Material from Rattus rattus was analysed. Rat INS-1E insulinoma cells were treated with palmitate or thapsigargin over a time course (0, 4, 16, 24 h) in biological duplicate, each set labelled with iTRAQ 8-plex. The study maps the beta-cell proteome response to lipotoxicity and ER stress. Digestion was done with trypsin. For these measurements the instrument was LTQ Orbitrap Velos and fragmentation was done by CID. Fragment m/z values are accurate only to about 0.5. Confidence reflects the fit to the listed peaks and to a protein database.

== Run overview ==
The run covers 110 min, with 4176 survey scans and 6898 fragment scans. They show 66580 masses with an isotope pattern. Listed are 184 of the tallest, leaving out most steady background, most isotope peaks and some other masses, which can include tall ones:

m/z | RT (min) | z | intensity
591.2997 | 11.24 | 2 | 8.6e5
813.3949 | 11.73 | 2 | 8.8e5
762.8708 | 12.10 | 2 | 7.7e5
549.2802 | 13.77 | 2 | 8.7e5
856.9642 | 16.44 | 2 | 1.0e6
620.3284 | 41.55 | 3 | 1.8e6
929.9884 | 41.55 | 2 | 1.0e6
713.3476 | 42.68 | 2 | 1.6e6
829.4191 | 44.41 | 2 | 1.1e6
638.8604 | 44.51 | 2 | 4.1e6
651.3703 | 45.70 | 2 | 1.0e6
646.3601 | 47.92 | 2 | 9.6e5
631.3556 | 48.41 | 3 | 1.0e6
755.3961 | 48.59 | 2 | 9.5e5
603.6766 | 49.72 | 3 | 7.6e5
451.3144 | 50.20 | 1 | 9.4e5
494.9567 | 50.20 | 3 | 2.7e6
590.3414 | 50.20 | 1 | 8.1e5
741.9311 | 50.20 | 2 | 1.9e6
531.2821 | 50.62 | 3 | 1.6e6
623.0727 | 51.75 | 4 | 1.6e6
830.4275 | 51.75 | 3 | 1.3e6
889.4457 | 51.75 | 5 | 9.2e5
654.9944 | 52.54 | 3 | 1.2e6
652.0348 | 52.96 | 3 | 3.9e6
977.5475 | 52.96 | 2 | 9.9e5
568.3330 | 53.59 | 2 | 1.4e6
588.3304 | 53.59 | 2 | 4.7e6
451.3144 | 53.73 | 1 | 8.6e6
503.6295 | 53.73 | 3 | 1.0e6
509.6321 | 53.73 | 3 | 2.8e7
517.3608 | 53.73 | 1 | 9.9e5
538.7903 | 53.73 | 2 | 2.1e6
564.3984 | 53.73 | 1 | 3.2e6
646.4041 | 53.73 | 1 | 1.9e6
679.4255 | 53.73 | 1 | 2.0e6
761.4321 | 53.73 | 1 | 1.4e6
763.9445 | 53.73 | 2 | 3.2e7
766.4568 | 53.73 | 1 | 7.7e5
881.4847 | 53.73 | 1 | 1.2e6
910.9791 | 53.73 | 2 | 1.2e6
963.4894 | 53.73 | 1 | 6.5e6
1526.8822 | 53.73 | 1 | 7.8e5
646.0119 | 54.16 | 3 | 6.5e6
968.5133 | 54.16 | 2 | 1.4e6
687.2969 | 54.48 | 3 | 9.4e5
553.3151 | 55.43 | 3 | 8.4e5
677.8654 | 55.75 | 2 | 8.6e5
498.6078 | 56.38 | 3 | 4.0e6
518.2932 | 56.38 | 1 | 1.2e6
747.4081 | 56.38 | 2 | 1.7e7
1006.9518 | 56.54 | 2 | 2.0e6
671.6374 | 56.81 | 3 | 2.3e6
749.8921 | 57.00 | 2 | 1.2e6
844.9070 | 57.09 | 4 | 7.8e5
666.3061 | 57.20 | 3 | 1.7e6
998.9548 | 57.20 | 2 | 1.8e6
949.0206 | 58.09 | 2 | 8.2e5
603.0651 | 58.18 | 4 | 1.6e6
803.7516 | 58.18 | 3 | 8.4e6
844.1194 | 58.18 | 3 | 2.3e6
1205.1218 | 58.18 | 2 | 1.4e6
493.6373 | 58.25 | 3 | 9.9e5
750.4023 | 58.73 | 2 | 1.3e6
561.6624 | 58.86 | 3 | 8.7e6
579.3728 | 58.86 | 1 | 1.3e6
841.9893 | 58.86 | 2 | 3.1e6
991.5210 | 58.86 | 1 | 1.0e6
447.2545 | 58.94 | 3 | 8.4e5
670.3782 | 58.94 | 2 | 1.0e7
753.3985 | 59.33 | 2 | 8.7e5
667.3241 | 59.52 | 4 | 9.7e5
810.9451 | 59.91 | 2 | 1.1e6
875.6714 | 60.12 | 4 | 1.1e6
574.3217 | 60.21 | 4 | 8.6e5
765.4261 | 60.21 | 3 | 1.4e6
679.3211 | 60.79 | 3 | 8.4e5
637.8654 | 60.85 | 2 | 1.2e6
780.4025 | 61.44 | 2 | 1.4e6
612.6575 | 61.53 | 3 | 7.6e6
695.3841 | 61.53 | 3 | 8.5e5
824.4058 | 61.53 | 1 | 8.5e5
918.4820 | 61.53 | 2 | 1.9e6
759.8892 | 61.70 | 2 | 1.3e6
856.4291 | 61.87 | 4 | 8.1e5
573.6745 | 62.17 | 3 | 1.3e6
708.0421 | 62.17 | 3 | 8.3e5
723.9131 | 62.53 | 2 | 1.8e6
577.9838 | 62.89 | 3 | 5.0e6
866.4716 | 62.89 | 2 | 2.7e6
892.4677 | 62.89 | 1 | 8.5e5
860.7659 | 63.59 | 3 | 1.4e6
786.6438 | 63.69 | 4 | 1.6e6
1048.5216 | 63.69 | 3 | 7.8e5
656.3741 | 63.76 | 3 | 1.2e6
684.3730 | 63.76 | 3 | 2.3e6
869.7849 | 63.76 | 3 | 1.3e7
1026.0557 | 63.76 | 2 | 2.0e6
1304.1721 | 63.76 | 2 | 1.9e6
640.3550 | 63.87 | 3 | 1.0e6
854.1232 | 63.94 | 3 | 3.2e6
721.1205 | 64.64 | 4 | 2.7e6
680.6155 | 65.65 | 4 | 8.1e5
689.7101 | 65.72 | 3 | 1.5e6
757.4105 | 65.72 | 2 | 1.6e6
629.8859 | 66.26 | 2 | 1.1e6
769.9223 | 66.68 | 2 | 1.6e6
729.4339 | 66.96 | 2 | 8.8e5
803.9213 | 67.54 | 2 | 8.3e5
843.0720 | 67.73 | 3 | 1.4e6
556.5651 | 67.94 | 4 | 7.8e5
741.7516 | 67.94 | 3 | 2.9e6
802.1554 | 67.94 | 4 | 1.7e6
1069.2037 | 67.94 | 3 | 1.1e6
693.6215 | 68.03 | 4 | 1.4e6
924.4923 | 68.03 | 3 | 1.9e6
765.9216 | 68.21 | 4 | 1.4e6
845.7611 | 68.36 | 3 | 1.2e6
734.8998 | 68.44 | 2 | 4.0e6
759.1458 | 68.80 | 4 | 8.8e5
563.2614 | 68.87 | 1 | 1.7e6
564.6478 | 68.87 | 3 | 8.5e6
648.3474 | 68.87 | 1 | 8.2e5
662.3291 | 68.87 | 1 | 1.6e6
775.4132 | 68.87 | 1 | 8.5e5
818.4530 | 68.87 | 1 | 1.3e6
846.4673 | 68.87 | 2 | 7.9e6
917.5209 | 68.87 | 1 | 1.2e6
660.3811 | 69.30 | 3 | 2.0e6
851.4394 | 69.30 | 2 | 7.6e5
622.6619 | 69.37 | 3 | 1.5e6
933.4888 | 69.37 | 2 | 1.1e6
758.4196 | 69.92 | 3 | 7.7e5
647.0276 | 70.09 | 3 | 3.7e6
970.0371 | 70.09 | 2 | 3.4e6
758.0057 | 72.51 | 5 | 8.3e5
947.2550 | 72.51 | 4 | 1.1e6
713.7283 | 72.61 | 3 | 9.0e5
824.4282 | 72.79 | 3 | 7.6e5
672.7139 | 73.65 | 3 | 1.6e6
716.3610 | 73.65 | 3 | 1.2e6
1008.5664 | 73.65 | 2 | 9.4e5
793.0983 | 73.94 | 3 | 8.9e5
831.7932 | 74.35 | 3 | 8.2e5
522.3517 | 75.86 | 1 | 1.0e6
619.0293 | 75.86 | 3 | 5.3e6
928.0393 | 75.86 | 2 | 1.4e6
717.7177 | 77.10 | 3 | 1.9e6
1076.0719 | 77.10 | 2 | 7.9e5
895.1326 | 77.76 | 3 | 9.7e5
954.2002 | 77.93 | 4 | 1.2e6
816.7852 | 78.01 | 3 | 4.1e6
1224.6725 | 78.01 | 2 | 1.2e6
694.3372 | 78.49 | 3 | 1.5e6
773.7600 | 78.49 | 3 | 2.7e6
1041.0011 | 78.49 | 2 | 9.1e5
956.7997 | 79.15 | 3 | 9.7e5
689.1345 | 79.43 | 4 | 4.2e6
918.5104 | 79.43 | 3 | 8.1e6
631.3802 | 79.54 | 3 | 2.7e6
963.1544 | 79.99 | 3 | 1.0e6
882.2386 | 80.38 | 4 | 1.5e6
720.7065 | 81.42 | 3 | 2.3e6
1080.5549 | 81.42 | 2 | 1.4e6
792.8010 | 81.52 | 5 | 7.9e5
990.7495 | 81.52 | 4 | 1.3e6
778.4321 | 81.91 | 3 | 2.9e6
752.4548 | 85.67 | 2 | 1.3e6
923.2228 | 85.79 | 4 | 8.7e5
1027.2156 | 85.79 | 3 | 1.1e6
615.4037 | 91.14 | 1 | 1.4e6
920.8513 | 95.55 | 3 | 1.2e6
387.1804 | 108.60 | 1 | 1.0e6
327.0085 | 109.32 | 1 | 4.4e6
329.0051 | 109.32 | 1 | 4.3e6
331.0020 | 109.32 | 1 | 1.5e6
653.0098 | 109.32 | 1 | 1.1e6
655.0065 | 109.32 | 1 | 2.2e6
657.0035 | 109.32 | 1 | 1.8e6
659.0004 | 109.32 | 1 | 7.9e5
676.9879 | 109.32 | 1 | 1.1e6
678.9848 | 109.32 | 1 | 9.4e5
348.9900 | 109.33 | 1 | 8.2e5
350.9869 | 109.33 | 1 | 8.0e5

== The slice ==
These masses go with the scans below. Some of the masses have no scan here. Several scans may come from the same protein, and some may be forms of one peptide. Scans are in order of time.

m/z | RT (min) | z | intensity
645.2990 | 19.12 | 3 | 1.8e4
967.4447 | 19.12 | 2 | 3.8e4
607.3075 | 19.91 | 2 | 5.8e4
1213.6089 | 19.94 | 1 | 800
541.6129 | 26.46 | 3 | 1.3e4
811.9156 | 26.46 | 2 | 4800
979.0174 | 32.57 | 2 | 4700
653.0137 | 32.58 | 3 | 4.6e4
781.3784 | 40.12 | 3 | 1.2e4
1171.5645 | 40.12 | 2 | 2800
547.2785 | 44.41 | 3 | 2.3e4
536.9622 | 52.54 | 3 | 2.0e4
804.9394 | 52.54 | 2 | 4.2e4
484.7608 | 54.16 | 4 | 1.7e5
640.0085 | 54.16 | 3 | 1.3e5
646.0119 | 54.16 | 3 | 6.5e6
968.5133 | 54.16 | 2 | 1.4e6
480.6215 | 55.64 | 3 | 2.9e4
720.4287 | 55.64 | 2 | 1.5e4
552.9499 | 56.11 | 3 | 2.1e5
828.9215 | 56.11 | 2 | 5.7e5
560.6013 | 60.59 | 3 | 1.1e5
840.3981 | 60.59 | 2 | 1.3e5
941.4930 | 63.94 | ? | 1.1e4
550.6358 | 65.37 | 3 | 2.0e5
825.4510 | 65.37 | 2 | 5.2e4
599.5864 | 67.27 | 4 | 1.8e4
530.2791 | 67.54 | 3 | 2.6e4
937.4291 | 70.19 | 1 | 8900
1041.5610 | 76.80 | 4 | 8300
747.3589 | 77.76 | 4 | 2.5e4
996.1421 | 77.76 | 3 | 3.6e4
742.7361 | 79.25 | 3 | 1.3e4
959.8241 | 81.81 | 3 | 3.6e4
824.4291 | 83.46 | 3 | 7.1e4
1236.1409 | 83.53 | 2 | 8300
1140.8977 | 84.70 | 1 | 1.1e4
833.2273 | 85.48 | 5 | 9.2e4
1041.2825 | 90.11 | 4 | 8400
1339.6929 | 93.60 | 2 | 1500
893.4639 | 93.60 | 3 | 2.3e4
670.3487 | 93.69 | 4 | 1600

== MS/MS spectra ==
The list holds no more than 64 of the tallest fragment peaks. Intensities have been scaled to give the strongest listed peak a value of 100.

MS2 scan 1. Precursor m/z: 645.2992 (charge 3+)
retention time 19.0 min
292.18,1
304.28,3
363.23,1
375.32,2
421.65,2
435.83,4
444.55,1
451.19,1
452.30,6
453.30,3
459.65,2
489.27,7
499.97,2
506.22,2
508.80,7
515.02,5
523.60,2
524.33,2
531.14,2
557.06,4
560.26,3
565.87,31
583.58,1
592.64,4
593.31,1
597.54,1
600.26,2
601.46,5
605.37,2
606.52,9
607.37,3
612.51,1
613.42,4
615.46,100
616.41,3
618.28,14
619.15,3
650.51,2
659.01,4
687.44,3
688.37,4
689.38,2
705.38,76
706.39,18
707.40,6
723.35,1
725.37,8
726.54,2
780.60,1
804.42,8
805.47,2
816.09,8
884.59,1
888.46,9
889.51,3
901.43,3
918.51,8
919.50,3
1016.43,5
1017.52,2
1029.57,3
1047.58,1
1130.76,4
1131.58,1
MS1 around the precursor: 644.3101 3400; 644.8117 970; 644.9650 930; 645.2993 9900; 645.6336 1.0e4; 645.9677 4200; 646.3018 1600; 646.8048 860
Proposed peptides:
1. (itraq8)-M(ox)GDTYQNVSENAER: secure
Annotation:
mz,ion
304.28,y2
452.30,b1
489.27,y4
565.87,b7^2
606.52,b8-H2O^2
615.46,b8^2
618.28,y5
619.15,y5+i
659.01,b9^2
688.37,y6-NH3
689.38,y6-NH3+i
705.38,y6
706.39,y6+i
725.37,b4
726.54,b4+i
804.42,y7
805.47,y7+i
816.09,b12^2
888.46,b5
889.51,b5+i
901.43,y8-NH3
918.51,y8
919.50,y8+i
1016.43,b6
1017.52,b6+i

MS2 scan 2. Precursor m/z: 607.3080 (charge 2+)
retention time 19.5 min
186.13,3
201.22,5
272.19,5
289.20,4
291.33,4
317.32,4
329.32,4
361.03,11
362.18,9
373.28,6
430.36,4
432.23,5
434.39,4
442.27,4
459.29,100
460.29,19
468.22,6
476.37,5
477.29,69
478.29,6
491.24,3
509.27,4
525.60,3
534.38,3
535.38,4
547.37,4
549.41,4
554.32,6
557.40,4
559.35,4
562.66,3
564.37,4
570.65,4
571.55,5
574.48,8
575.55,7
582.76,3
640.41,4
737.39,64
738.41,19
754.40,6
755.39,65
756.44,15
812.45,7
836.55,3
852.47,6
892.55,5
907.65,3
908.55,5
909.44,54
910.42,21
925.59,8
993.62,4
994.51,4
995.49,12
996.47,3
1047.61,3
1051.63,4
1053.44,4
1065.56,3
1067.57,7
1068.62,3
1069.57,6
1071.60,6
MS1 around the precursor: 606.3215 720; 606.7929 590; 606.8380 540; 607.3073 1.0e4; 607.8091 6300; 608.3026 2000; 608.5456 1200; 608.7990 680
Proposed peptides:
1. (itraq8)-GDYDGIGGR: secure
Annotation:
mz,ion
272.19,y3-NH3
289.20,y3
442.27,y5-NH3
459.29,y5
460.29,y5+i
477.29,b2
478.29,b2+i
557.40,y6-NH3
640.41,b3
737.39,y7
738.41,y7+i
755.39,b4
756.44,b4+i
812.45,b5
852.47,y8
925.59,b6

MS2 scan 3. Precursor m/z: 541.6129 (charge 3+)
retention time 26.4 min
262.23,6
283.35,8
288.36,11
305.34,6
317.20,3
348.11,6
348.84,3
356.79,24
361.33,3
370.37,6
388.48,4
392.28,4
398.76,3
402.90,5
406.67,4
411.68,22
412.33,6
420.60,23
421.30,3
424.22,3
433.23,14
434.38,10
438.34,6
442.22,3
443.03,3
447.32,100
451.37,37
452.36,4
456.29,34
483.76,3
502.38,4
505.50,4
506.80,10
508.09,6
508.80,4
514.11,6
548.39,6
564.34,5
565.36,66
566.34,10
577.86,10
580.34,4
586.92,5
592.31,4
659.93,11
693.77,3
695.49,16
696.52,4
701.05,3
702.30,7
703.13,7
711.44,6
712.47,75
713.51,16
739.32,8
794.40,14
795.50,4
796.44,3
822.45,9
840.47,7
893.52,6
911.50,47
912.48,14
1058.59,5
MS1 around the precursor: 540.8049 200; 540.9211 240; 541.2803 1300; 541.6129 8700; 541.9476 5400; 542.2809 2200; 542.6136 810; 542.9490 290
Proposed peptides:
1. (itraq8)-DGDM(ox)TAFNK(itraq8): secure
Annotation:
mz,ion
283.35,y2^2
356.79,y3^2
411.68,b5-H2O^2
420.60,b5^2
447.32,b6-H2O^2
451.37,y1
452.36,y1+i
456.29,b6^2
548.39,y2-NH3
564.34,a3
565.36,y2
566.34,y2+i
577.86,b8-H2O^2
586.92,b8^2
592.31,b3
695.49,y3-NH3
696.52,y3-NH3+i
712.47,y3
713.51,y3+i
739.32,b4
822.45,b5-H2O
840.47,b5
911.50,b6
912.48,b6+i
1058.59,b7

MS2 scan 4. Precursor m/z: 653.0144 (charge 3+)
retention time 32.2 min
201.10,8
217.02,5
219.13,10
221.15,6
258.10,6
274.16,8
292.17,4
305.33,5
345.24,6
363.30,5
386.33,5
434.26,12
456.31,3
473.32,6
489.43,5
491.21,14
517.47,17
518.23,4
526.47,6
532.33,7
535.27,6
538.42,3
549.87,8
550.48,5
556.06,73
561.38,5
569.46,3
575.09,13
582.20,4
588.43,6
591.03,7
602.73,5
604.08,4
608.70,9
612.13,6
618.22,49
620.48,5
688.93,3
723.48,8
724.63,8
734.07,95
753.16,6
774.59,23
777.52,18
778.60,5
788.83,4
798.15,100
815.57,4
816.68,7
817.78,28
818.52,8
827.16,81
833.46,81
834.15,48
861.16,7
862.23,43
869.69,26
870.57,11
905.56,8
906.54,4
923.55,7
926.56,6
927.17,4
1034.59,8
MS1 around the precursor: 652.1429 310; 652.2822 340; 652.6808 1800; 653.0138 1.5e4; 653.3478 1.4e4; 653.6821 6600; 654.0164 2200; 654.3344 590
Proposed peptides:
1. (itraq8)-ETIEQEK(itraq8)QAGES: secure
Annotation:
mz,ion
274.16,y3-H2O
292.17,y3
345.24,y4-H2O
363.30,y4
434.26,b1
473.32,y5-H2O
491.21,y5
535.27,b2
591.03,y8^2
620.48,a3
734.07,b7^2
777.52,b4
778.60,b4+i
798.15,b8^2
833.46,b9^2
862.23,b10^2
905.56,b5
923.55,y6
926.56,b11^2
1034.59,b6

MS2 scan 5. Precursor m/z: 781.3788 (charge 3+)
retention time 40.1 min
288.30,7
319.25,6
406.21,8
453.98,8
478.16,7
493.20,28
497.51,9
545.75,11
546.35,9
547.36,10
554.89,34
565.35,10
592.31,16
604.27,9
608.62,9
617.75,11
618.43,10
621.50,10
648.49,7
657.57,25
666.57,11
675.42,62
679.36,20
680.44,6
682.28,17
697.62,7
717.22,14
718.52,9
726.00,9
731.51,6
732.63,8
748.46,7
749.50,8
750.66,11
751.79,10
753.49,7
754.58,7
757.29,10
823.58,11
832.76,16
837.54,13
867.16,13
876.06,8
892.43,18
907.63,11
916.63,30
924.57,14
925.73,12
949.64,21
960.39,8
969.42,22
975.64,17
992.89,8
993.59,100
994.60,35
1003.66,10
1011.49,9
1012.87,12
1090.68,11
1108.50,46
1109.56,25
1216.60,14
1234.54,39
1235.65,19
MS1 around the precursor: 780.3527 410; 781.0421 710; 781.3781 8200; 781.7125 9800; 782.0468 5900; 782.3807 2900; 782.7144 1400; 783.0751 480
Proposed peptides:
1. (itraq8)-LETEDTPGSPSSASSVSSGSR: secure
Annotation:
mz,ion
319.25,y3
406.21,y4
493.20,y5
545.75,y12-H2O^2 or b7^2
547.36,b2
554.89,y12^2
592.31,y6
648.49,b3
657.57,b10-H2O^2
666.57,b10^2 or y15-H2O^2
675.42,y15^2
679.36,y7
680.44,y7+i
726.00,y16^2
748.46,y8-H2O
753.49,b12^2
823.58,b14-H2O^2
832.76,b14^2
837.54,y9
867.16,b15-H2O^2
876.06,b15^2
892.43,b5
916.63,b16-H2O^2
924.57,y10
993.59,b6
994.60,b6+i
1003.66,b18-H2O^2
1011.49,y11
1090.68,b7
1108.50,y12
1109.56,y12+i
1216.60,b9-H2O
1234.54,b9
1235.65,b9+i

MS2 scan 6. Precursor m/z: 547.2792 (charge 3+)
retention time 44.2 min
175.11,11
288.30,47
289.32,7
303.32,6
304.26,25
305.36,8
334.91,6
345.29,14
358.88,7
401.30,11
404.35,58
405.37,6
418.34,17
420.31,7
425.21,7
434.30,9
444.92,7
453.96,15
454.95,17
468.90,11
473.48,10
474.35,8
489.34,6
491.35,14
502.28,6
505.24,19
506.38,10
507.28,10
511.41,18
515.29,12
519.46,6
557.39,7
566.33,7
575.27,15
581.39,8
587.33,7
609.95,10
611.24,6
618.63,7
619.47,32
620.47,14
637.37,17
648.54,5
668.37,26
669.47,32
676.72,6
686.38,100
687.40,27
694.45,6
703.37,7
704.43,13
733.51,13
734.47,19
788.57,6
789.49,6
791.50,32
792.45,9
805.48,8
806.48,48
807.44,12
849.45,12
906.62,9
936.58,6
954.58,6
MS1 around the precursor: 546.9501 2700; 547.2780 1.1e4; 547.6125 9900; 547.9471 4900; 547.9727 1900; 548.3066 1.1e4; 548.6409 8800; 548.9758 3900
Proposed peptides:
1. (itraq8)-VSGADGYE(-h2o)TEGIR: uncertain
2. (itraq8)-VSGADGYET(-h2o)EGIR: uncertain
Positional isomers that this scan does not fully resolve.
Annotation for the leading candidate:
mz,ion
175.11,y1
288.30,y2
345.29,y3
404.35,b1
405.37,b1+i
425.21,y7^2
444.92,y8-H2O^2
453.96,y8^2
468.90,b7-H2O^2
491.35,b2
502.28,y9-H2O^2
511.41,y9^2
557.39,y5-H2O
566.33,y11-H2O^2
609.95,y12-H2O^2
619.47,b4
620.47,b4+i
648.54,b10^2
686.38,y6
687.40,y6+i
733.51,b12^2
734.47,b5
791.50,b6
792.45,b6+i
849.45,y7
906.62,y8
936.58,b7-H2O
954.58,b7

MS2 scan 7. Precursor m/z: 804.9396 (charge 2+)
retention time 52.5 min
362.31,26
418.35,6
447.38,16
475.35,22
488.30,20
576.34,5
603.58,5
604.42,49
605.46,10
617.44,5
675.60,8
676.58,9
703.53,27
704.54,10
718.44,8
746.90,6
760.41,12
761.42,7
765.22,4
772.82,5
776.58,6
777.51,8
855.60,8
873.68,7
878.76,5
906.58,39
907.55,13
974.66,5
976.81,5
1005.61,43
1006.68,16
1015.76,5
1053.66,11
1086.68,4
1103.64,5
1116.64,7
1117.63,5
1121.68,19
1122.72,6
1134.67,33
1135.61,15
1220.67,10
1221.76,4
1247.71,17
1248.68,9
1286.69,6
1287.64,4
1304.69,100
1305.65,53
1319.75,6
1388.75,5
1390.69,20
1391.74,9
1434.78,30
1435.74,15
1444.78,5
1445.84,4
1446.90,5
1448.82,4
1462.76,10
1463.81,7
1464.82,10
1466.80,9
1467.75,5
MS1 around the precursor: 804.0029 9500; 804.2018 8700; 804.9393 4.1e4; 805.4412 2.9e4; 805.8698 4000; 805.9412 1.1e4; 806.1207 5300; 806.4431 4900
Proposed peptides:
1. (itraq8)-GLEVTSTEVVDR: secure
Annotation:
mz,ion
362.31,b1
447.38,a2
475.35,b2
488.30,y4
576.34,a3
604.42,b3
605.46,b3+i
617.44,y5
675.60,a4
703.53,b4
704.54,b4+i
718.44,y6
776.58,a5
873.68,b6-H2O
906.58,y8
907.55,y8+i
974.66,b7-H2O
1005.61,y9
1006.68,y9+i
1103.64,b8-H2O
1116.64,y10-H2O
1121.68,b8
1122.72,b8+i
1134.67,y10
1135.61,y10+i
1220.67,b9
1221.76,b9+i
1247.71,y11
1248.68,y11+i
1319.75,b10
1434.78,b11
1435.74,b11+i

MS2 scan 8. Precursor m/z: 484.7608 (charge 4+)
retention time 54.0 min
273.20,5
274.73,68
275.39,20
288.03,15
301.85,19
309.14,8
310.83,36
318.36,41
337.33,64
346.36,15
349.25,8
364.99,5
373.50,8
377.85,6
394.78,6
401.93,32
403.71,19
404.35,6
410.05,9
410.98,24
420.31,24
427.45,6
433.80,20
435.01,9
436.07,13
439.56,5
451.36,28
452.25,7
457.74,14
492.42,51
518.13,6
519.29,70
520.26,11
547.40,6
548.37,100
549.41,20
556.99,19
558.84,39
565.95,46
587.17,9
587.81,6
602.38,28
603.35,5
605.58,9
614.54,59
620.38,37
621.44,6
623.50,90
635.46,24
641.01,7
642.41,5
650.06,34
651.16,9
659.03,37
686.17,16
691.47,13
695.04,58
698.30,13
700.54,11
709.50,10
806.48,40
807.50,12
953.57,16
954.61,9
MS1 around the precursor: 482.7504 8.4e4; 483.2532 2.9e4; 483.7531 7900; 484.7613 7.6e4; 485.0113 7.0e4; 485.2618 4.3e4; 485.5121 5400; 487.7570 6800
Proposed peptides:
1. (itraq8)-DVTADFYGQSPK(itraq8): secure
Annotation:
mz,ion
274.73,y2^2
318.36,y3^2
410.98,y5^2
420.31,b1
451.36,y1
452.25,y1+i
492.42,y6^2
519.29,b2
520.26,b2+i
548.37,y2
549.41,y2+i
556.99,y7-H2O^2
558.84,b7^2
565.95,y7^2
602.38,b3-H2O
603.35,b3-H2O+i
620.38,b3
621.44,b3+i
623.50,y8^2
635.46,y3
642.41,b9-H2O^2
659.03,y9^2
691.47,b4
695.04,b10^2
700.54,y10-H2O^2
709.50,y10^2
806.48,b5
807.50,b5+i
953.57,b6
954.61,b6+i

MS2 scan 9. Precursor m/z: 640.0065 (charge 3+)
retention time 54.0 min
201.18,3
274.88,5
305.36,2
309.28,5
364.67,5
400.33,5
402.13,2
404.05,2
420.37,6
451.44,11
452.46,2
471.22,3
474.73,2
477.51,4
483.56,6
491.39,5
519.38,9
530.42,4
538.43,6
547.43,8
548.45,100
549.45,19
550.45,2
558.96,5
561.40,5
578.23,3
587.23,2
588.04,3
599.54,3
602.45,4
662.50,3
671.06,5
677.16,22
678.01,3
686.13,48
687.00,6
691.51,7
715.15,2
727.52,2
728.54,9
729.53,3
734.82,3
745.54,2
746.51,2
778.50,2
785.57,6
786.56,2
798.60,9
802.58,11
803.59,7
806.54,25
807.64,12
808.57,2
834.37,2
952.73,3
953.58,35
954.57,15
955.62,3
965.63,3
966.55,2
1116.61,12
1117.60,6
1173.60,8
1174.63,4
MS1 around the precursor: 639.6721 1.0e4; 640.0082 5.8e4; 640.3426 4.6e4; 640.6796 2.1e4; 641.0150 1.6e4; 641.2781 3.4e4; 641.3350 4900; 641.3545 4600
Relative to scan 8, this peptide measures about 18.02 Da lighter. The peaks in common include scan 8's b2, b4, b5, b6, b7^2, y1, y2 and y2^2. Moved by the same mass, divided by the ion's charge: that scan's b10^2 to 686.13, y3^2 to 309.28, y6^2 to 483.56.
Proposed peptides:
1. (itraq8)-DVTADFYGQS(-h2o)PK(itraq8): probable
Annotation:
mz,ion
274.88,y2^2
309.28,y3^2
420.37,b1
451.44,y1
452.46,y1+i
477.51,b6^2
483.56,y6^2
491.39,a2
519.38,b2
530.42,y2-H2O
548.45,y2
549.45,y2+i
558.96,b7^2
599.54,y3-H2O
602.45,b3-H2O
677.16,b10-H2O^2
686.13,b10^2
691.51,b4
727.52,y4-H2O
728.54,y4-NH3
729.53,y4-NH3+i
745.54,y4
785.57,y5-NH3
786.56,y5-NH3+i
802.58,y5
803.59,y5+i
806.54,b5
807.64,b5+i
953.58,b6
954.57,b6+i
965.63,y6
966.55,y6+i
1116.61,b7
1117.60,b7+i
1173.60,b8
1174.63,b8+i

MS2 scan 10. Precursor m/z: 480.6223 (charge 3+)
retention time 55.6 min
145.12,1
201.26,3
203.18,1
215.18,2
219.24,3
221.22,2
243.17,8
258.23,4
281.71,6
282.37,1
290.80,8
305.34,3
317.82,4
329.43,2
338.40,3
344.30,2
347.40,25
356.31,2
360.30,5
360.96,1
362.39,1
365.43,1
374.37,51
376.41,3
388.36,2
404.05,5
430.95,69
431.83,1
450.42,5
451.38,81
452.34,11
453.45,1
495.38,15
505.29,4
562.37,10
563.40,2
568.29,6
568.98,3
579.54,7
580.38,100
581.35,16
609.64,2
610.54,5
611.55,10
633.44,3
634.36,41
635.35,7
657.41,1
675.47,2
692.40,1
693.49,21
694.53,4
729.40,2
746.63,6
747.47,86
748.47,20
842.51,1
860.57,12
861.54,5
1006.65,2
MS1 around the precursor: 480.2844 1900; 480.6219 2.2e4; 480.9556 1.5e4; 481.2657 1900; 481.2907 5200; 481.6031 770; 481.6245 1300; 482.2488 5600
Proposed peptides:
1. (itraq8)-AEEILEK(itraq8): probable
Annotation:
mz,ion
290.80,y2^2
347.40,y3^2
374.37,b4^2
376.41,b1
404.05,y4^2
430.95,b5^2
451.38,y1
452.34,y1+i
495.38,b6^2
505.29,b2
562.37,y2-H2O
563.40,y2-H2O+i
580.38,y2
581.35,y2+i
634.36,b3
635.35,b3+i
675.47,y3-H2O
693.49,y3
694.53,y3+i
729.40,b4-H2O
747.47,b4
748.47,b4+i
860.57,b5
861.54,b5+i

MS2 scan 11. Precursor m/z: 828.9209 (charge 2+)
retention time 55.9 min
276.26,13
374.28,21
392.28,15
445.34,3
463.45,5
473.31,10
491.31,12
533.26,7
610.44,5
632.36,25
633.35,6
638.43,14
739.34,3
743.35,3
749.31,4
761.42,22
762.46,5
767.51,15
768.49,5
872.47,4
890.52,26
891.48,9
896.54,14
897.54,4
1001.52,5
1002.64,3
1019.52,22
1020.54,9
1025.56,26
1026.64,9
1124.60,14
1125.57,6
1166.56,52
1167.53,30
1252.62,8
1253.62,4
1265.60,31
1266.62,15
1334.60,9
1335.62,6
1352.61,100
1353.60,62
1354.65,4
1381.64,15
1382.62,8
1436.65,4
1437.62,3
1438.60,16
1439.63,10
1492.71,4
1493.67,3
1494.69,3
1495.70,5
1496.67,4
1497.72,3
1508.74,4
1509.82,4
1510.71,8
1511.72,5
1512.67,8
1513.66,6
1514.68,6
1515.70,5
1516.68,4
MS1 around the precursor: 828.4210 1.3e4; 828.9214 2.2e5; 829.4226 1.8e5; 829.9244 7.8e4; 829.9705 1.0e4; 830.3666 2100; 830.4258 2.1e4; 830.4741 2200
Proposed peptides:
1. (itraq8)-SVFEEEVQETR: secure
Annotation:
mz,ion
276.26,y2
392.28,b1
463.45,a2
473.31,b2-H2O
491.31,b2
533.26,y4
610.44,a3
632.36,y5
638.43,b3
743.35,y6-H2O
749.31,b4-H2O
761.42,y6
762.46,y6+i
767.51,b4
768.49,b4+i
872.47,y7-H2O
890.52,y7
891.48,y7+i
896.54,b5
897.54,b5+i
1001.52,y8-H2O
1002.64,y8-H2O+i
1019.52,y8
1020.54,y8+i
1025.56,b6
1026.64,b6+i
1124.60,b7
1125.57,b7+i
1166.56,y9
1167.53,y9+i
1252.62,b8
1253.62,b8+i
1265.60,y10
1266.62,y10+i
1381.64,b9
1382.62,b9+i

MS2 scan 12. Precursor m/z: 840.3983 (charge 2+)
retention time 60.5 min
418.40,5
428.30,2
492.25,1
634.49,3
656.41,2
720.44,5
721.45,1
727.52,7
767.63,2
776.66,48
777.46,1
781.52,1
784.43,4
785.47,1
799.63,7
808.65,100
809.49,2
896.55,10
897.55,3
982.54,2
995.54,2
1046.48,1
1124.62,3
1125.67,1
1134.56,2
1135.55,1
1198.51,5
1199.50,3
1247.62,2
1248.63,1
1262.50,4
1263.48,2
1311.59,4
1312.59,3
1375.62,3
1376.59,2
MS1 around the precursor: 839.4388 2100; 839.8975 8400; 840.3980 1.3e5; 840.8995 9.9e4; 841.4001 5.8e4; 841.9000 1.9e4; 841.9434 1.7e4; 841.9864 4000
Proposed peptides:
1. (itraq8)-LSEFDVEM(ox)SM(ox)R: probable
Annotation:
mz,ion
418.40,b1
634.49,b3
781.52,b4
784.43,y6
785.47,y6+i
896.55,b5
897.55,b5+i
1124.62,b7
1125.67,b7+i
1262.50,y10
1263.48,y10+i

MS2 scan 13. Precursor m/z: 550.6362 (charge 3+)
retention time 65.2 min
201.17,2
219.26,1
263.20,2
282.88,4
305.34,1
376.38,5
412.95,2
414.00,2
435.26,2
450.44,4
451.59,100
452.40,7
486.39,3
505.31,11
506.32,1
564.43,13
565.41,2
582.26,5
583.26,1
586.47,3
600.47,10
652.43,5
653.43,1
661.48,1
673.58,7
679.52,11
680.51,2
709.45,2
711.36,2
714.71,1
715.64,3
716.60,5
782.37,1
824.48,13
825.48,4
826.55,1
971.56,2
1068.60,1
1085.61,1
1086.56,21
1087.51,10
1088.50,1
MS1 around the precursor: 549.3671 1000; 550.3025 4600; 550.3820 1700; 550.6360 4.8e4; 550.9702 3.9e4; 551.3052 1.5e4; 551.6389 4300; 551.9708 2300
Proposed peptides:
1. (itraq8)-AEFGDFDIK(itraq8): secure
Annotation:
mz,ion
282.88,y2^2
376.38,b1
414.00,y4^2
451.59,y1
452.40,y1+i
486.39,b6^2
505.31,b2
506.32,b2+i
564.43,y2
565.41,y2+i
600.47,b8^2
652.43,b3
653.43,b3+i
679.52,y3
680.51,y3+i
709.45,b4
824.48,b5
825.48,b5+i
971.56,b6
1086.56,b7
1087.51,b7+i

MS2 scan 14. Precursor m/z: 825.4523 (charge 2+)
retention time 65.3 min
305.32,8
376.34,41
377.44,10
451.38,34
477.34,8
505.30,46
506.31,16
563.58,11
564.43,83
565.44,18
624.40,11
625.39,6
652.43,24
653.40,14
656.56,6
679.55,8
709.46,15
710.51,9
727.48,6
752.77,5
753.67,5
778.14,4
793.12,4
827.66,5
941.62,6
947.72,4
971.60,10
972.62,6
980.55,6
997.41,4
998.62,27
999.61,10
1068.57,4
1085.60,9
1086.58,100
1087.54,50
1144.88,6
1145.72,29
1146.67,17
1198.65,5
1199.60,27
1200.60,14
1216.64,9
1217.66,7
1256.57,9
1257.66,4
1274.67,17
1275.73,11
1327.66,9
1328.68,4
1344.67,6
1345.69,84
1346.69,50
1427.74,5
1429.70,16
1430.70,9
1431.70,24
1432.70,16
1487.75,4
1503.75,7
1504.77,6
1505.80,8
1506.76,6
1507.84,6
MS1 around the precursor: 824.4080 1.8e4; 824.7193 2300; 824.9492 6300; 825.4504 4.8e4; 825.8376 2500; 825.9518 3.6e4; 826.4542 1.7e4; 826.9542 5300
The same neutral mass as scan 13, in a different charge state and at about the same time. Shared peaks include that scan's b2, b3, b4, b6, b7, y1, y2 and y3.
Proposed peptides:
1. (itraq8)-AEFGDFDIK(itraq8): secure
Annotation:
mz,ion
376.34,b1
377.44,b1+i
451.38,y1
477.34,a2
505.30,b2
506.31,b2+i
564.43,y2
565.44,y2+i
624.40,a3
652.43,b3
653.40,b3+i
679.55,y3
709.46,b4
941.62,y5
971.60,b6
972.62,b6+i
980.55,y6-H2O
998.62,y6
999.61,y6+i
1068.57,b7-H2O
1086.58,b7
1087.54,b7+i
1145.72,y7
1146.67,y7+i
1199.60,b8
1200.60,b8+i
1274.67,y8
1275.73,y8+i

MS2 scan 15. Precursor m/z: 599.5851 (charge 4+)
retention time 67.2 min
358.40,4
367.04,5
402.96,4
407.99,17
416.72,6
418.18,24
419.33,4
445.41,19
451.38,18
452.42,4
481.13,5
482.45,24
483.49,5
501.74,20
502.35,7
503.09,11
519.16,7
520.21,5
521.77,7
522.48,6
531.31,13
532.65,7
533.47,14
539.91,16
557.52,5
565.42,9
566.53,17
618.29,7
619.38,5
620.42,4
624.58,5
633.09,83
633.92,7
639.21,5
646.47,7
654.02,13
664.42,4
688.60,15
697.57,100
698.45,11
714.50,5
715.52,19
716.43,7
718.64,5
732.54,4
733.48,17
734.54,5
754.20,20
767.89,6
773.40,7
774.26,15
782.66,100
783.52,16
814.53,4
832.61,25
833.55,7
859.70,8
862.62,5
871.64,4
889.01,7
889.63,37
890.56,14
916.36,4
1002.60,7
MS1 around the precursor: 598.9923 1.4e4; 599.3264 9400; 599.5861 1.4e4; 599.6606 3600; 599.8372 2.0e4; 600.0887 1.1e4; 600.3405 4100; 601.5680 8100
Proposed peptides:
1. (itraq8)-ILDSVGIEADDERLNK(itraq8): secure
Annotation:
mz,ion
418.18,b1 or y4^2
445.41,b6^2
451.38,y1
452.42,y1+i
482.45,y5^2
503.09,y10^3
531.31,b2
539.91,y6^2
565.42,y2
566.53,b8^2
633.09,y8^2
646.47,b3
688.60,y9-H2O^2
697.57,y9^2
715.52,b4-H2O
716.43,b4-H2O+i
733.48,b4
734.54,b4+i
754.20,y10^2
782.66,y11^2
814.53,b5-H2O
832.61,b5
833.55,b5+i
859.70,b13^2
871.64,b6-H2O
889.63,b6
890.56,b6+i
1002.60,b7

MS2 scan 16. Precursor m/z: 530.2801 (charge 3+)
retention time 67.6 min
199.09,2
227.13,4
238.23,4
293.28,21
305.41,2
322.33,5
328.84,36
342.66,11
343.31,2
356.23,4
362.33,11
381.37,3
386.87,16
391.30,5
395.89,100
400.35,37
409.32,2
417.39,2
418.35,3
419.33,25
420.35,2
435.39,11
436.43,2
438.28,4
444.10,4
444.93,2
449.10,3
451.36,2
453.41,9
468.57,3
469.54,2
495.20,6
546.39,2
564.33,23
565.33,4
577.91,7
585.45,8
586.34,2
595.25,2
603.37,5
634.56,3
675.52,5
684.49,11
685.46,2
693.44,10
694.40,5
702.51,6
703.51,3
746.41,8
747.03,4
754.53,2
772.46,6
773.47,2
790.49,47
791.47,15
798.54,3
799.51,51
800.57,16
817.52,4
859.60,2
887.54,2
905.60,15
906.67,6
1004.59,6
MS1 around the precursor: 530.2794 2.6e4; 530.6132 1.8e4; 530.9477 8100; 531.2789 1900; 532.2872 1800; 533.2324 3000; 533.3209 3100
Proposed peptides:
1. (itraq8)-GGPS(-h2o)VDPEELFR: favoured
2. (itraq8)-GGPSVD(-h2o)PEELFR: outside chance
Positional isomers that this scan does not fully resolve.
Annotation for the leading candidate:
mz,ion
293.28,b4^2
322.33,y2
362.33,b1
386.87,y6-H2O^2
395.89,y6^2
400.35,b6^2
417.39,y3-H2O
418.35,y3-NH3
419.33,b2
420.35,b2+i
435.39,y3
436.43,y3+i
453.41,y7^2
546.39,y4-H2O
564.33,y4
565.33,y4+i
577.91,b9^2
585.45,b4
586.34,b4+i
634.56,b10^2
675.52,y5-H2O
684.49,b5
685.46,b5+i
693.44,y5
694.40,y5+i
772.46,y6-H2O
790.49,y6
791.47,y6+i
799.51,b6
800.57,b6+i
905.60,y7
906.67,y7+i
1004.59,y8

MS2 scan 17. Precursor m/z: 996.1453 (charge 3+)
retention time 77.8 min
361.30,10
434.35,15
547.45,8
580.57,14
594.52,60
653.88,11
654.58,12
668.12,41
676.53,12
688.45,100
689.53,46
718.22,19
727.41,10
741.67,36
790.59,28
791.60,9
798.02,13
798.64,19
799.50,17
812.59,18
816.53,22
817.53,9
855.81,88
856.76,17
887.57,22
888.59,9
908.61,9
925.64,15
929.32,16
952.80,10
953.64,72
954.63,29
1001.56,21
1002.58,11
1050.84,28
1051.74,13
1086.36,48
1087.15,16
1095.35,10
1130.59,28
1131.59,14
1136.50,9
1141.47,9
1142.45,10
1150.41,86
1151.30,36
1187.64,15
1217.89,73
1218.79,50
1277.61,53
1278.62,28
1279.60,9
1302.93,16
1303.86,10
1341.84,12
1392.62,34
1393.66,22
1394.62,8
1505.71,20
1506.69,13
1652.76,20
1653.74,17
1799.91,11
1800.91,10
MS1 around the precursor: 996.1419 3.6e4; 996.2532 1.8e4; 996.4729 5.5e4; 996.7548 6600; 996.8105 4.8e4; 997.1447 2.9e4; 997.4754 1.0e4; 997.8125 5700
Proposed peptides:
1. (itraq8)-EIENYPHFFLDFENAQPTEGER: secure
Annotation:
mz,ion
361.30,y3
434.35,b1
547.45,b2
594.52,b7^2
668.12,b8^2
676.53,b3
688.45,y6
689.53,y6+i
741.67,b9^2
790.59,b4
791.60,b4+i
798.02,b10^2
816.53,y7
817.53,y7+i
855.81,b11^2
887.57,y8
888.59,y8+i
925.64,a5
929.32,b12^2
953.64,b5
954.63,b5+i
1001.56,y9
1002.58,y9+i
1050.84,b14^2 or b6
1086.36,b15^2
1130.59,y10
1131.59,y10+i
1150.41,b16^2
1187.64,b7
1392.62,y12
1393.66,y12+i
1505.71,y13
1506.69,y13+i
1652.76,y14
1653.74,y14+i
1799.91,y15
1800.91,y15+i

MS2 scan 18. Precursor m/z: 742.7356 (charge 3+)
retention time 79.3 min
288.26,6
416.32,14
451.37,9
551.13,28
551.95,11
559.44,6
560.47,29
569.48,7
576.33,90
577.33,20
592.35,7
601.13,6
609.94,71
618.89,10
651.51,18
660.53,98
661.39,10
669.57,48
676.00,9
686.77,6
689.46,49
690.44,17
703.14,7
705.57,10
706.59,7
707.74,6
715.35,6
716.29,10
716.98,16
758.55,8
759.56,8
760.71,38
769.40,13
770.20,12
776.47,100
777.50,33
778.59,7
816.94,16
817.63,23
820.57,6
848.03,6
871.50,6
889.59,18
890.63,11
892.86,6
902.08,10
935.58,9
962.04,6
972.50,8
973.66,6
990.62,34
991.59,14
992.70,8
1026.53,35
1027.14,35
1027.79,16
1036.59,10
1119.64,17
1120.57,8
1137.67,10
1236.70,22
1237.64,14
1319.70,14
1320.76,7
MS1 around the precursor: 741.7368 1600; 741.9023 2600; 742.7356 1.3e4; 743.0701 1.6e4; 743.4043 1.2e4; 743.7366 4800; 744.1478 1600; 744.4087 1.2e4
Proposed peptides:
1. (itraq8)-SSLLDDTTVTLSLC(cam)QLR: secure
Annotation:
mz,ion
288.26,y2
416.32,y3
451.37,a2
560.47,b8-H2O^2
569.48,b8^2
576.33,y4
577.33,y4+i
592.35,b3
609.94,b9-H2O^2
618.89,b9^2
660.53,b10-H2O^2
669.57,b10^2
689.46,y5
690.44,y5+i
705.57,b4
716.98,b11-H2O^2
758.55,y6-H2O
760.71,b12-H2O^2
769.40,b12^2
776.47,y6
777.50,y6+i
816.94,b13-H2O^2
820.57,b5
871.50,y7-H2O
889.59,y7
890.63,y7+i
935.58,b6
990.62,y8
991.59,y8+i
1026.53,b16^2
1036.59,b7
1119.64,b8-H2O
1120.57,b8-H2O+i
1137.67,b8
1236.70,b9
1237.64,b9+i

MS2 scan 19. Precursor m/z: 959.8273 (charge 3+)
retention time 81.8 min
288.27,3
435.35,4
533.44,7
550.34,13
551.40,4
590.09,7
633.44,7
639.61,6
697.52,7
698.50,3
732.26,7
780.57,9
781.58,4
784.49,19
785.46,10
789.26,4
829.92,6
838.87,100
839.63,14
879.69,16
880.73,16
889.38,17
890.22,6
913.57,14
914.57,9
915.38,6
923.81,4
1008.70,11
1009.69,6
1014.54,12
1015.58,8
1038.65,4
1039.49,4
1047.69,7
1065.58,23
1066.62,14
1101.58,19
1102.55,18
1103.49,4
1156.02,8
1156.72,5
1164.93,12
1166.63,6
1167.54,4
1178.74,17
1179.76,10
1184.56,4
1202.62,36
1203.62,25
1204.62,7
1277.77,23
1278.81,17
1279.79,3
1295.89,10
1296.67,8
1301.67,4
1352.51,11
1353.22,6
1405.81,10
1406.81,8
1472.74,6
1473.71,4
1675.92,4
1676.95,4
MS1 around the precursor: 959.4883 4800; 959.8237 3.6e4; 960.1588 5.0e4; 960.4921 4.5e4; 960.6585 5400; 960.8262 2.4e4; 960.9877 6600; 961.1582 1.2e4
Proposed peptides:
1. (itraq8)-SQLFVEGLVQGNVTSTESM(ox)DFLR: secure
Annotation:
mz,ion
288.27,y2
435.35,y3
550.34,y4
633.44,b3
697.52,y5
698.50,y5+i
732.26,b11^2
780.57,b4
781.58,b4+i
784.49,y6
785.46,y6+i
789.26,b12^2
838.87,b13^2
879.69,b5
889.38,b14^2
913.57,y7
914.57,y7+i
923.81,b15-H2O^2
1008.70,b6
1009.69,b6+i
1014.54,y8
1015.58,y8+i
1038.65,b17-H2O^2
1065.58,b7
1066.62,b7+i
1101.58,y9
1164.93,b19^2
1178.74,b8
1184.56,y10-H2O
1202.62,y10
1203.62,y10+i
1277.77,b9
1278.81,b9+i
1295.89,b21^2
1301.67,y11
1352.51,b22^2
1405.81,b10
1406.81,b10+i
1472.74,y13
1473.71,y13+i
1675.92,b13
1676.95,b13+i

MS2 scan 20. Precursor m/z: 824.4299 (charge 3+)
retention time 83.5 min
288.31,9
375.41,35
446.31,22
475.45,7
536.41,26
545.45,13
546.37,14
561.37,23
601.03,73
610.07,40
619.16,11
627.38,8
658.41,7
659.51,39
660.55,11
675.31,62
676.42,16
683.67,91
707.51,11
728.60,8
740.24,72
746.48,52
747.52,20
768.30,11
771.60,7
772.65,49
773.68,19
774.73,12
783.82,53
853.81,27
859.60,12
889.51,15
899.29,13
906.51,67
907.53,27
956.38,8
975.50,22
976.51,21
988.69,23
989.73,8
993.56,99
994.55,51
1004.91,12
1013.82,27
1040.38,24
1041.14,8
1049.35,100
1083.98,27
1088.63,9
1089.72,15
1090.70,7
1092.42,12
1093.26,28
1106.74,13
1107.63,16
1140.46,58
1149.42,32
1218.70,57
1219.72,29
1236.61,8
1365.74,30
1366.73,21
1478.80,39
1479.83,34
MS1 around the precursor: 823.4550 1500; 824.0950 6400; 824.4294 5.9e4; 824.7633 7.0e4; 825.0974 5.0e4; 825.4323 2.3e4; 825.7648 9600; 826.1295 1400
Proposed peptides:
1. (itraq8)-GLAILSETEFLSC(cam)ANDASIR: secure
Annotation:
mz,ion
288.31,y2
375.41,y3
446.31,y4
475.45,b2
546.37,b3
561.37,y5
627.38,y11^2
658.41,y6-NH3
659.51,b4
660.55,b4+i
675.31,y6
676.42,y6+i
683.67,b10^2
728.60,y7-H2O
740.24,b11^2
746.48,y7
747.52,y7+i
772.65,b5
773.68,b5+i
783.82,b12^2
859.60,b6
889.51,y8-NH3
899.29,b14^2
906.51,y8
907.53,y8+i
956.38,b15^2
975.50,y9-H2O
988.69,b7
989.73,b7+i
993.56,y9
994.55,y9+i
1013.82,b16^2
1040.38,b17-H2O^2
1049.35,b17^2
1088.63,y10-H2O
1089.72,b8
1090.70,b8+i
1092.42,b18^2
1106.74,y10
1140.46,b19-H2O^2
1149.42,b19^2
1218.70,b9
1219.72,b9+i
1236.61,y11-NH3
1365.74,b10
1366.73,b10+i
1478.80,b11
1479.83,b11+i

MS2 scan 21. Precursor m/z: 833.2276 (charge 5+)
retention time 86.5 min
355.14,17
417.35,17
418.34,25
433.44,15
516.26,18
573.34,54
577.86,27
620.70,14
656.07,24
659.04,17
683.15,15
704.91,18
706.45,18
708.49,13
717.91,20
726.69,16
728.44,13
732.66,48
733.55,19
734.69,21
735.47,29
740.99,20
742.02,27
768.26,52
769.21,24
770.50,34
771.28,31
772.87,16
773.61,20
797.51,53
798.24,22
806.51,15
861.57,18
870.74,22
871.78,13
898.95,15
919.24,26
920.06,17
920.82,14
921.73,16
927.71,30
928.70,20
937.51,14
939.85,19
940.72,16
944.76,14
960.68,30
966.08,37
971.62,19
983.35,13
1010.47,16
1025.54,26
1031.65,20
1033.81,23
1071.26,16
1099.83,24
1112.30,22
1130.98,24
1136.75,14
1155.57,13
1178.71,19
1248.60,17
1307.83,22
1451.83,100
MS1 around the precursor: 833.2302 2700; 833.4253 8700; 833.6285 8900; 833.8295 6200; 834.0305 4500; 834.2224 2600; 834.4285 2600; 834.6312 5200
Proposed peptides:
1. (itraq8)-K(itraq8)QPM(ox)ALAVALTESGEASGELFW(diox)DDGESLGVLER: outside chance
2. (itraq8)-K(itraq8)QP(ox)MALAVALTESGEASGELFW(diox)DDGESLGVLER: outside chance
Positional isomers that this scan does not fully resolve.
Annotation for the leading candidate:
mz,ion
417.35,y3
433.44,b2^2
516.26,y4
573.34,y5
683.15,b7^2
732.66,b8^2
768.26,b9^2
773.61,y7
898.95,y15^2
927.71,y16^2
939.85,b12^2
983.35,b13^2
1071.26,y19^2
1099.83,y20^2
1155.57,b17^2
1248.60,b19^2

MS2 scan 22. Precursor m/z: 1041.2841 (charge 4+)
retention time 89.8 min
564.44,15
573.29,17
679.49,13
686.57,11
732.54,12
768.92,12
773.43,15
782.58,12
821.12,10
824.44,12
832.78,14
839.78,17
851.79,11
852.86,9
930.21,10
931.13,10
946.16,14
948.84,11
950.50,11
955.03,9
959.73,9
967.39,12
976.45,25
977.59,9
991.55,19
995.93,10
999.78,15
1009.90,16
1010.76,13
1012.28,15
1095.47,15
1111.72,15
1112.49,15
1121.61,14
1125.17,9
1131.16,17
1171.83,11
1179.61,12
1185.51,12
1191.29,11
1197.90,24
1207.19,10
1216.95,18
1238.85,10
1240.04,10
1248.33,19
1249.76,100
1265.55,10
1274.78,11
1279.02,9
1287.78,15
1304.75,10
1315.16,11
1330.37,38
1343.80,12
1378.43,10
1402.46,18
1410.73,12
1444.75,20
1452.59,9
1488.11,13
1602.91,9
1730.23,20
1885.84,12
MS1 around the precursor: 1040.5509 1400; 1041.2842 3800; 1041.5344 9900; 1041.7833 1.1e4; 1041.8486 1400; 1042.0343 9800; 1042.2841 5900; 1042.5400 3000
Proposed peptides:
1. (itraq8)-K(itraq8)QPM(ox)ALAVALTESGEASGELFW(diox)DDGESLGVLER: outside chance
Annotation:
mz,ion
573.29,y5
686.57,y6
732.54,b8^2
773.43,y7
824.44,b10^2
959.73,y9
1111.72,b16^2
1248.33,b19^2
1304.75,b20^2
1330.37,b32^3
1378.43,b21^2

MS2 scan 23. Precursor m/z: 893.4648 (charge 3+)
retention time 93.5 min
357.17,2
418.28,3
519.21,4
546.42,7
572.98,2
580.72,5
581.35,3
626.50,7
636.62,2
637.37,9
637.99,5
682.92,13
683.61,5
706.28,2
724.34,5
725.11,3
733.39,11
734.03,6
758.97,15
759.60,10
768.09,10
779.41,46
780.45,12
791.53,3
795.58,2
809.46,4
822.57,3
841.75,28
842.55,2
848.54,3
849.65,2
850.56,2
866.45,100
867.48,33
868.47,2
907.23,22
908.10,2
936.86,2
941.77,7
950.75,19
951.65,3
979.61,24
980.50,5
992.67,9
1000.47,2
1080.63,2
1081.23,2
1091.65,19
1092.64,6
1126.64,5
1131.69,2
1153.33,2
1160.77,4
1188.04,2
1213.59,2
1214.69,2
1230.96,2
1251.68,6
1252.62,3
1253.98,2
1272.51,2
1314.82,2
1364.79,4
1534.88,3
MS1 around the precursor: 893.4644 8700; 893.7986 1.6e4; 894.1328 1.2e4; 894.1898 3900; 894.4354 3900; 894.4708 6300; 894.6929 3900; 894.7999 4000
Proposed peptides:
1. (itraq8)-LFADAGLVC(cam)ITSFISPYTQDR: secure
Annotation:
mz,ion
519.21,y4
682.92,b10^2
733.39,b11^2 or b4-H2O
768.09,b12-H2O^2
779.41,y6
780.45,y6+i
822.57,b5
841.75,b13-H2O^2
850.56,b13^2
866.45,y7
867.48,y7+i
907.23,b14^2
950.75,b15^2
979.61,y8
980.50,y8+i
992.67,b7
1091.65,b8
1092.64,b8+i
1126.64,y9
1213.59,y10
1251.68,b9
1314.82,y11
1364.79,b10
1534.88,b12-H2O

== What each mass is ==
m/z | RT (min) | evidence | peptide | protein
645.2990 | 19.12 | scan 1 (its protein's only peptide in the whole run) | (itraq8)-M(ox)GDTYQNVSENAER | Trim21 (rests on one peptide)
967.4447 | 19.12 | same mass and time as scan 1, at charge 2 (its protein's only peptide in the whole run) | (itraq8)-M(ox)GDTYQNVSENAER | Trim21 (rests on one peptide)
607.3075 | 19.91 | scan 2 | (itraq8)-GDYDGIGGR | Ddx3x
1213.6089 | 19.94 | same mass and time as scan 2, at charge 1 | (itraq8)-GDYDGIGGR | Ddx3x
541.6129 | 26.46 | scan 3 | (itraq8)-DGDM(ox)TAFNK(itraq8) | Eif4enif1
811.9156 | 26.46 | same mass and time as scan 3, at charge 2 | (itraq8)-DGDM(ox)TAFNK(itraq8) | Eif4enif1
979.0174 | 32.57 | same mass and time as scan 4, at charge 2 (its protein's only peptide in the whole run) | (itraq8)-ETIEQEK(itraq8)QAGES | Tmsb4x (rests on one peptide)
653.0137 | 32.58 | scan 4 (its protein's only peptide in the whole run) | (itraq8)-ETIEQEK(itraq8)QAGES | Tmsb4x (rests on one peptide)
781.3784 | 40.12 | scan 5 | (itraq8)-LETEDTPGSPSSASSVSSGSR | Lmnb2
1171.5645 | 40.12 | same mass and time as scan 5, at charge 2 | (itraq8)-LETEDTPGSPSSASSVSSGSR | Lmnb2
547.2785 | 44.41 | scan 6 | (itraq8)-VSGADGYE(-h2o)TEGIR (site uncertain) | Mcm6
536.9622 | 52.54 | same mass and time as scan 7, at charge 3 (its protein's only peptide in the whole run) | (itraq8)-GLEVTSTEVVDR | Arhgef40 (rests on one peptide)
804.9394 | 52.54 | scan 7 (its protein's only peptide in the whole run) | (itraq8)-GLEVTSTEVVDR | Arhgef40 (rests on one peptide)
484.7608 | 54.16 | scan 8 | (itraq8)-DVTADFYGQSPK(itraq8) | Dpp7
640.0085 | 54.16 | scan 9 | (itraq8)-DVTADFYGQS(-h2o)PK(itraq8) | Dpp7
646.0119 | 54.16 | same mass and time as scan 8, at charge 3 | (itraq8)-DVTADFYGQSPK(itraq8) | Dpp7
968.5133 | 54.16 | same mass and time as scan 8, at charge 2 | (itraq8)-DVTADFYGQSPK(itraq8) | Dpp7
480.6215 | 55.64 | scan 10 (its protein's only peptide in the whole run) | (itraq8)-AEEILEK(itraq8) | Rpl11 (rests on one peptide)
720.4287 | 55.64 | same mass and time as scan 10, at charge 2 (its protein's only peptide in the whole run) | (itraq8)-AEEILEK(itraq8) | Rpl11 (rests on one peptide)
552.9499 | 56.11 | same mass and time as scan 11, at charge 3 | (itraq8)-SVFEEEVQETR | Lmnb2
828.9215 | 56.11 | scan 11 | (itraq8)-SVFEEEVQETR | Lmnb2
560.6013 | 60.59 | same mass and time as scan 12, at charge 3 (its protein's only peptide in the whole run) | (itraq8)-LSEFDVEM(ox)SM(ox)R | Thop1 (rests on one peptide)
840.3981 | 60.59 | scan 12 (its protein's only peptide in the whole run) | (itraq8)-LSEFDVEM(ox)SM(ox)R | Thop1 (rests on one peptide)
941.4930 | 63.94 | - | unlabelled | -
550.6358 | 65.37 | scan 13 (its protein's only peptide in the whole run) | (itraq8)-AEFGDFDIK(itraq8) | Phf6 (rests on one peptide)
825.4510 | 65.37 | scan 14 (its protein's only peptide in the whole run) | (itraq8)-AEFGDFDIK(itraq8) | Phf6 (rests on one peptide)
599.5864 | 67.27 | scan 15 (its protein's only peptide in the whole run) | (itraq8)-ILDSVGIEADDERLNK(itraq8) | Rplp2 (rests on one peptide)
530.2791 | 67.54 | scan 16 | (itraq8)-GGPS(-h2o)VDPEELFR (site uncertain) | Dnaja3
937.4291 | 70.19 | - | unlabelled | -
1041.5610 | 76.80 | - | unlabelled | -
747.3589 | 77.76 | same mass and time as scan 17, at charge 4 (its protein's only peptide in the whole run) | (itraq8)-EIENYPHFFLDFENAQPTEGER | Cyria (rests on one peptide)
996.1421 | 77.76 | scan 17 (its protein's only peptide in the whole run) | (itraq8)-EIENYPHFFLDFENAQPTEGER | Cyria (rests on one peptide)
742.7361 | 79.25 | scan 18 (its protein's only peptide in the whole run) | (itraq8)-SSLLDDTTVTLSLC(cam)QLR | Tbck (rests on one peptide)
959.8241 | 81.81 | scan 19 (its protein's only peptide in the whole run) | (itraq8)-SQLFVEGLVQGNVTSTESM(ox)DFLR | Nrdc (rests on one peptide)
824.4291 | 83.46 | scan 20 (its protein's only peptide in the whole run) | (itraq8)-GLAILSETEFLSC(cam)ANDASIR | Plaa (rests on one peptide)
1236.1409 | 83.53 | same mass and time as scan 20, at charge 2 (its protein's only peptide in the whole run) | (itraq8)-GLAILSETEFLSC(cam)ANDASIR | Plaa (rests on one peptide)
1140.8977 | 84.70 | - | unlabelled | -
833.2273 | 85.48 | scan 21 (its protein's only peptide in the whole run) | (itraq8)-K(itraq8)QPM(ox)ALAVALTESGEASGELFW(diox)DDGESLGVLER (only a guess) | Gaa, if the peptide is right (rests on one peptide)
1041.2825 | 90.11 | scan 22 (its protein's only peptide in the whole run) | (itraq8)-K(itraq8)QPM(ox)ALAVALTESGEASGELFW(diox)DDGESLGVLER (only a guess) | Gaa, if the peptide is right (rests on one peptide)
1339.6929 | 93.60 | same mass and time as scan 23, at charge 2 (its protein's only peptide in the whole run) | (itraq8)-LFADAGLVC(cam)ITSFISPYTQDR | Papss1 (rests on one peptide)
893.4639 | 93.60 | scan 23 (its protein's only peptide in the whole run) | (itraq8)-LFADAGLVC(cam)ITSFISPYTQDR | Papss1 (rests on one peptide)
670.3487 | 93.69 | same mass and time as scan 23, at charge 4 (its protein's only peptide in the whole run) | (itraq8)-LFADAGLVC(cam)ITSFISPYTQDR | Papss1 (rests on one peptide)

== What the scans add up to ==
- Scans 5 and 11: 2 peptides of Lamin B2 (Lmnb2, D3ZLC1, Rattus norvegicus). These scans cover residues 220-230 and 439-459 of its 640 residues.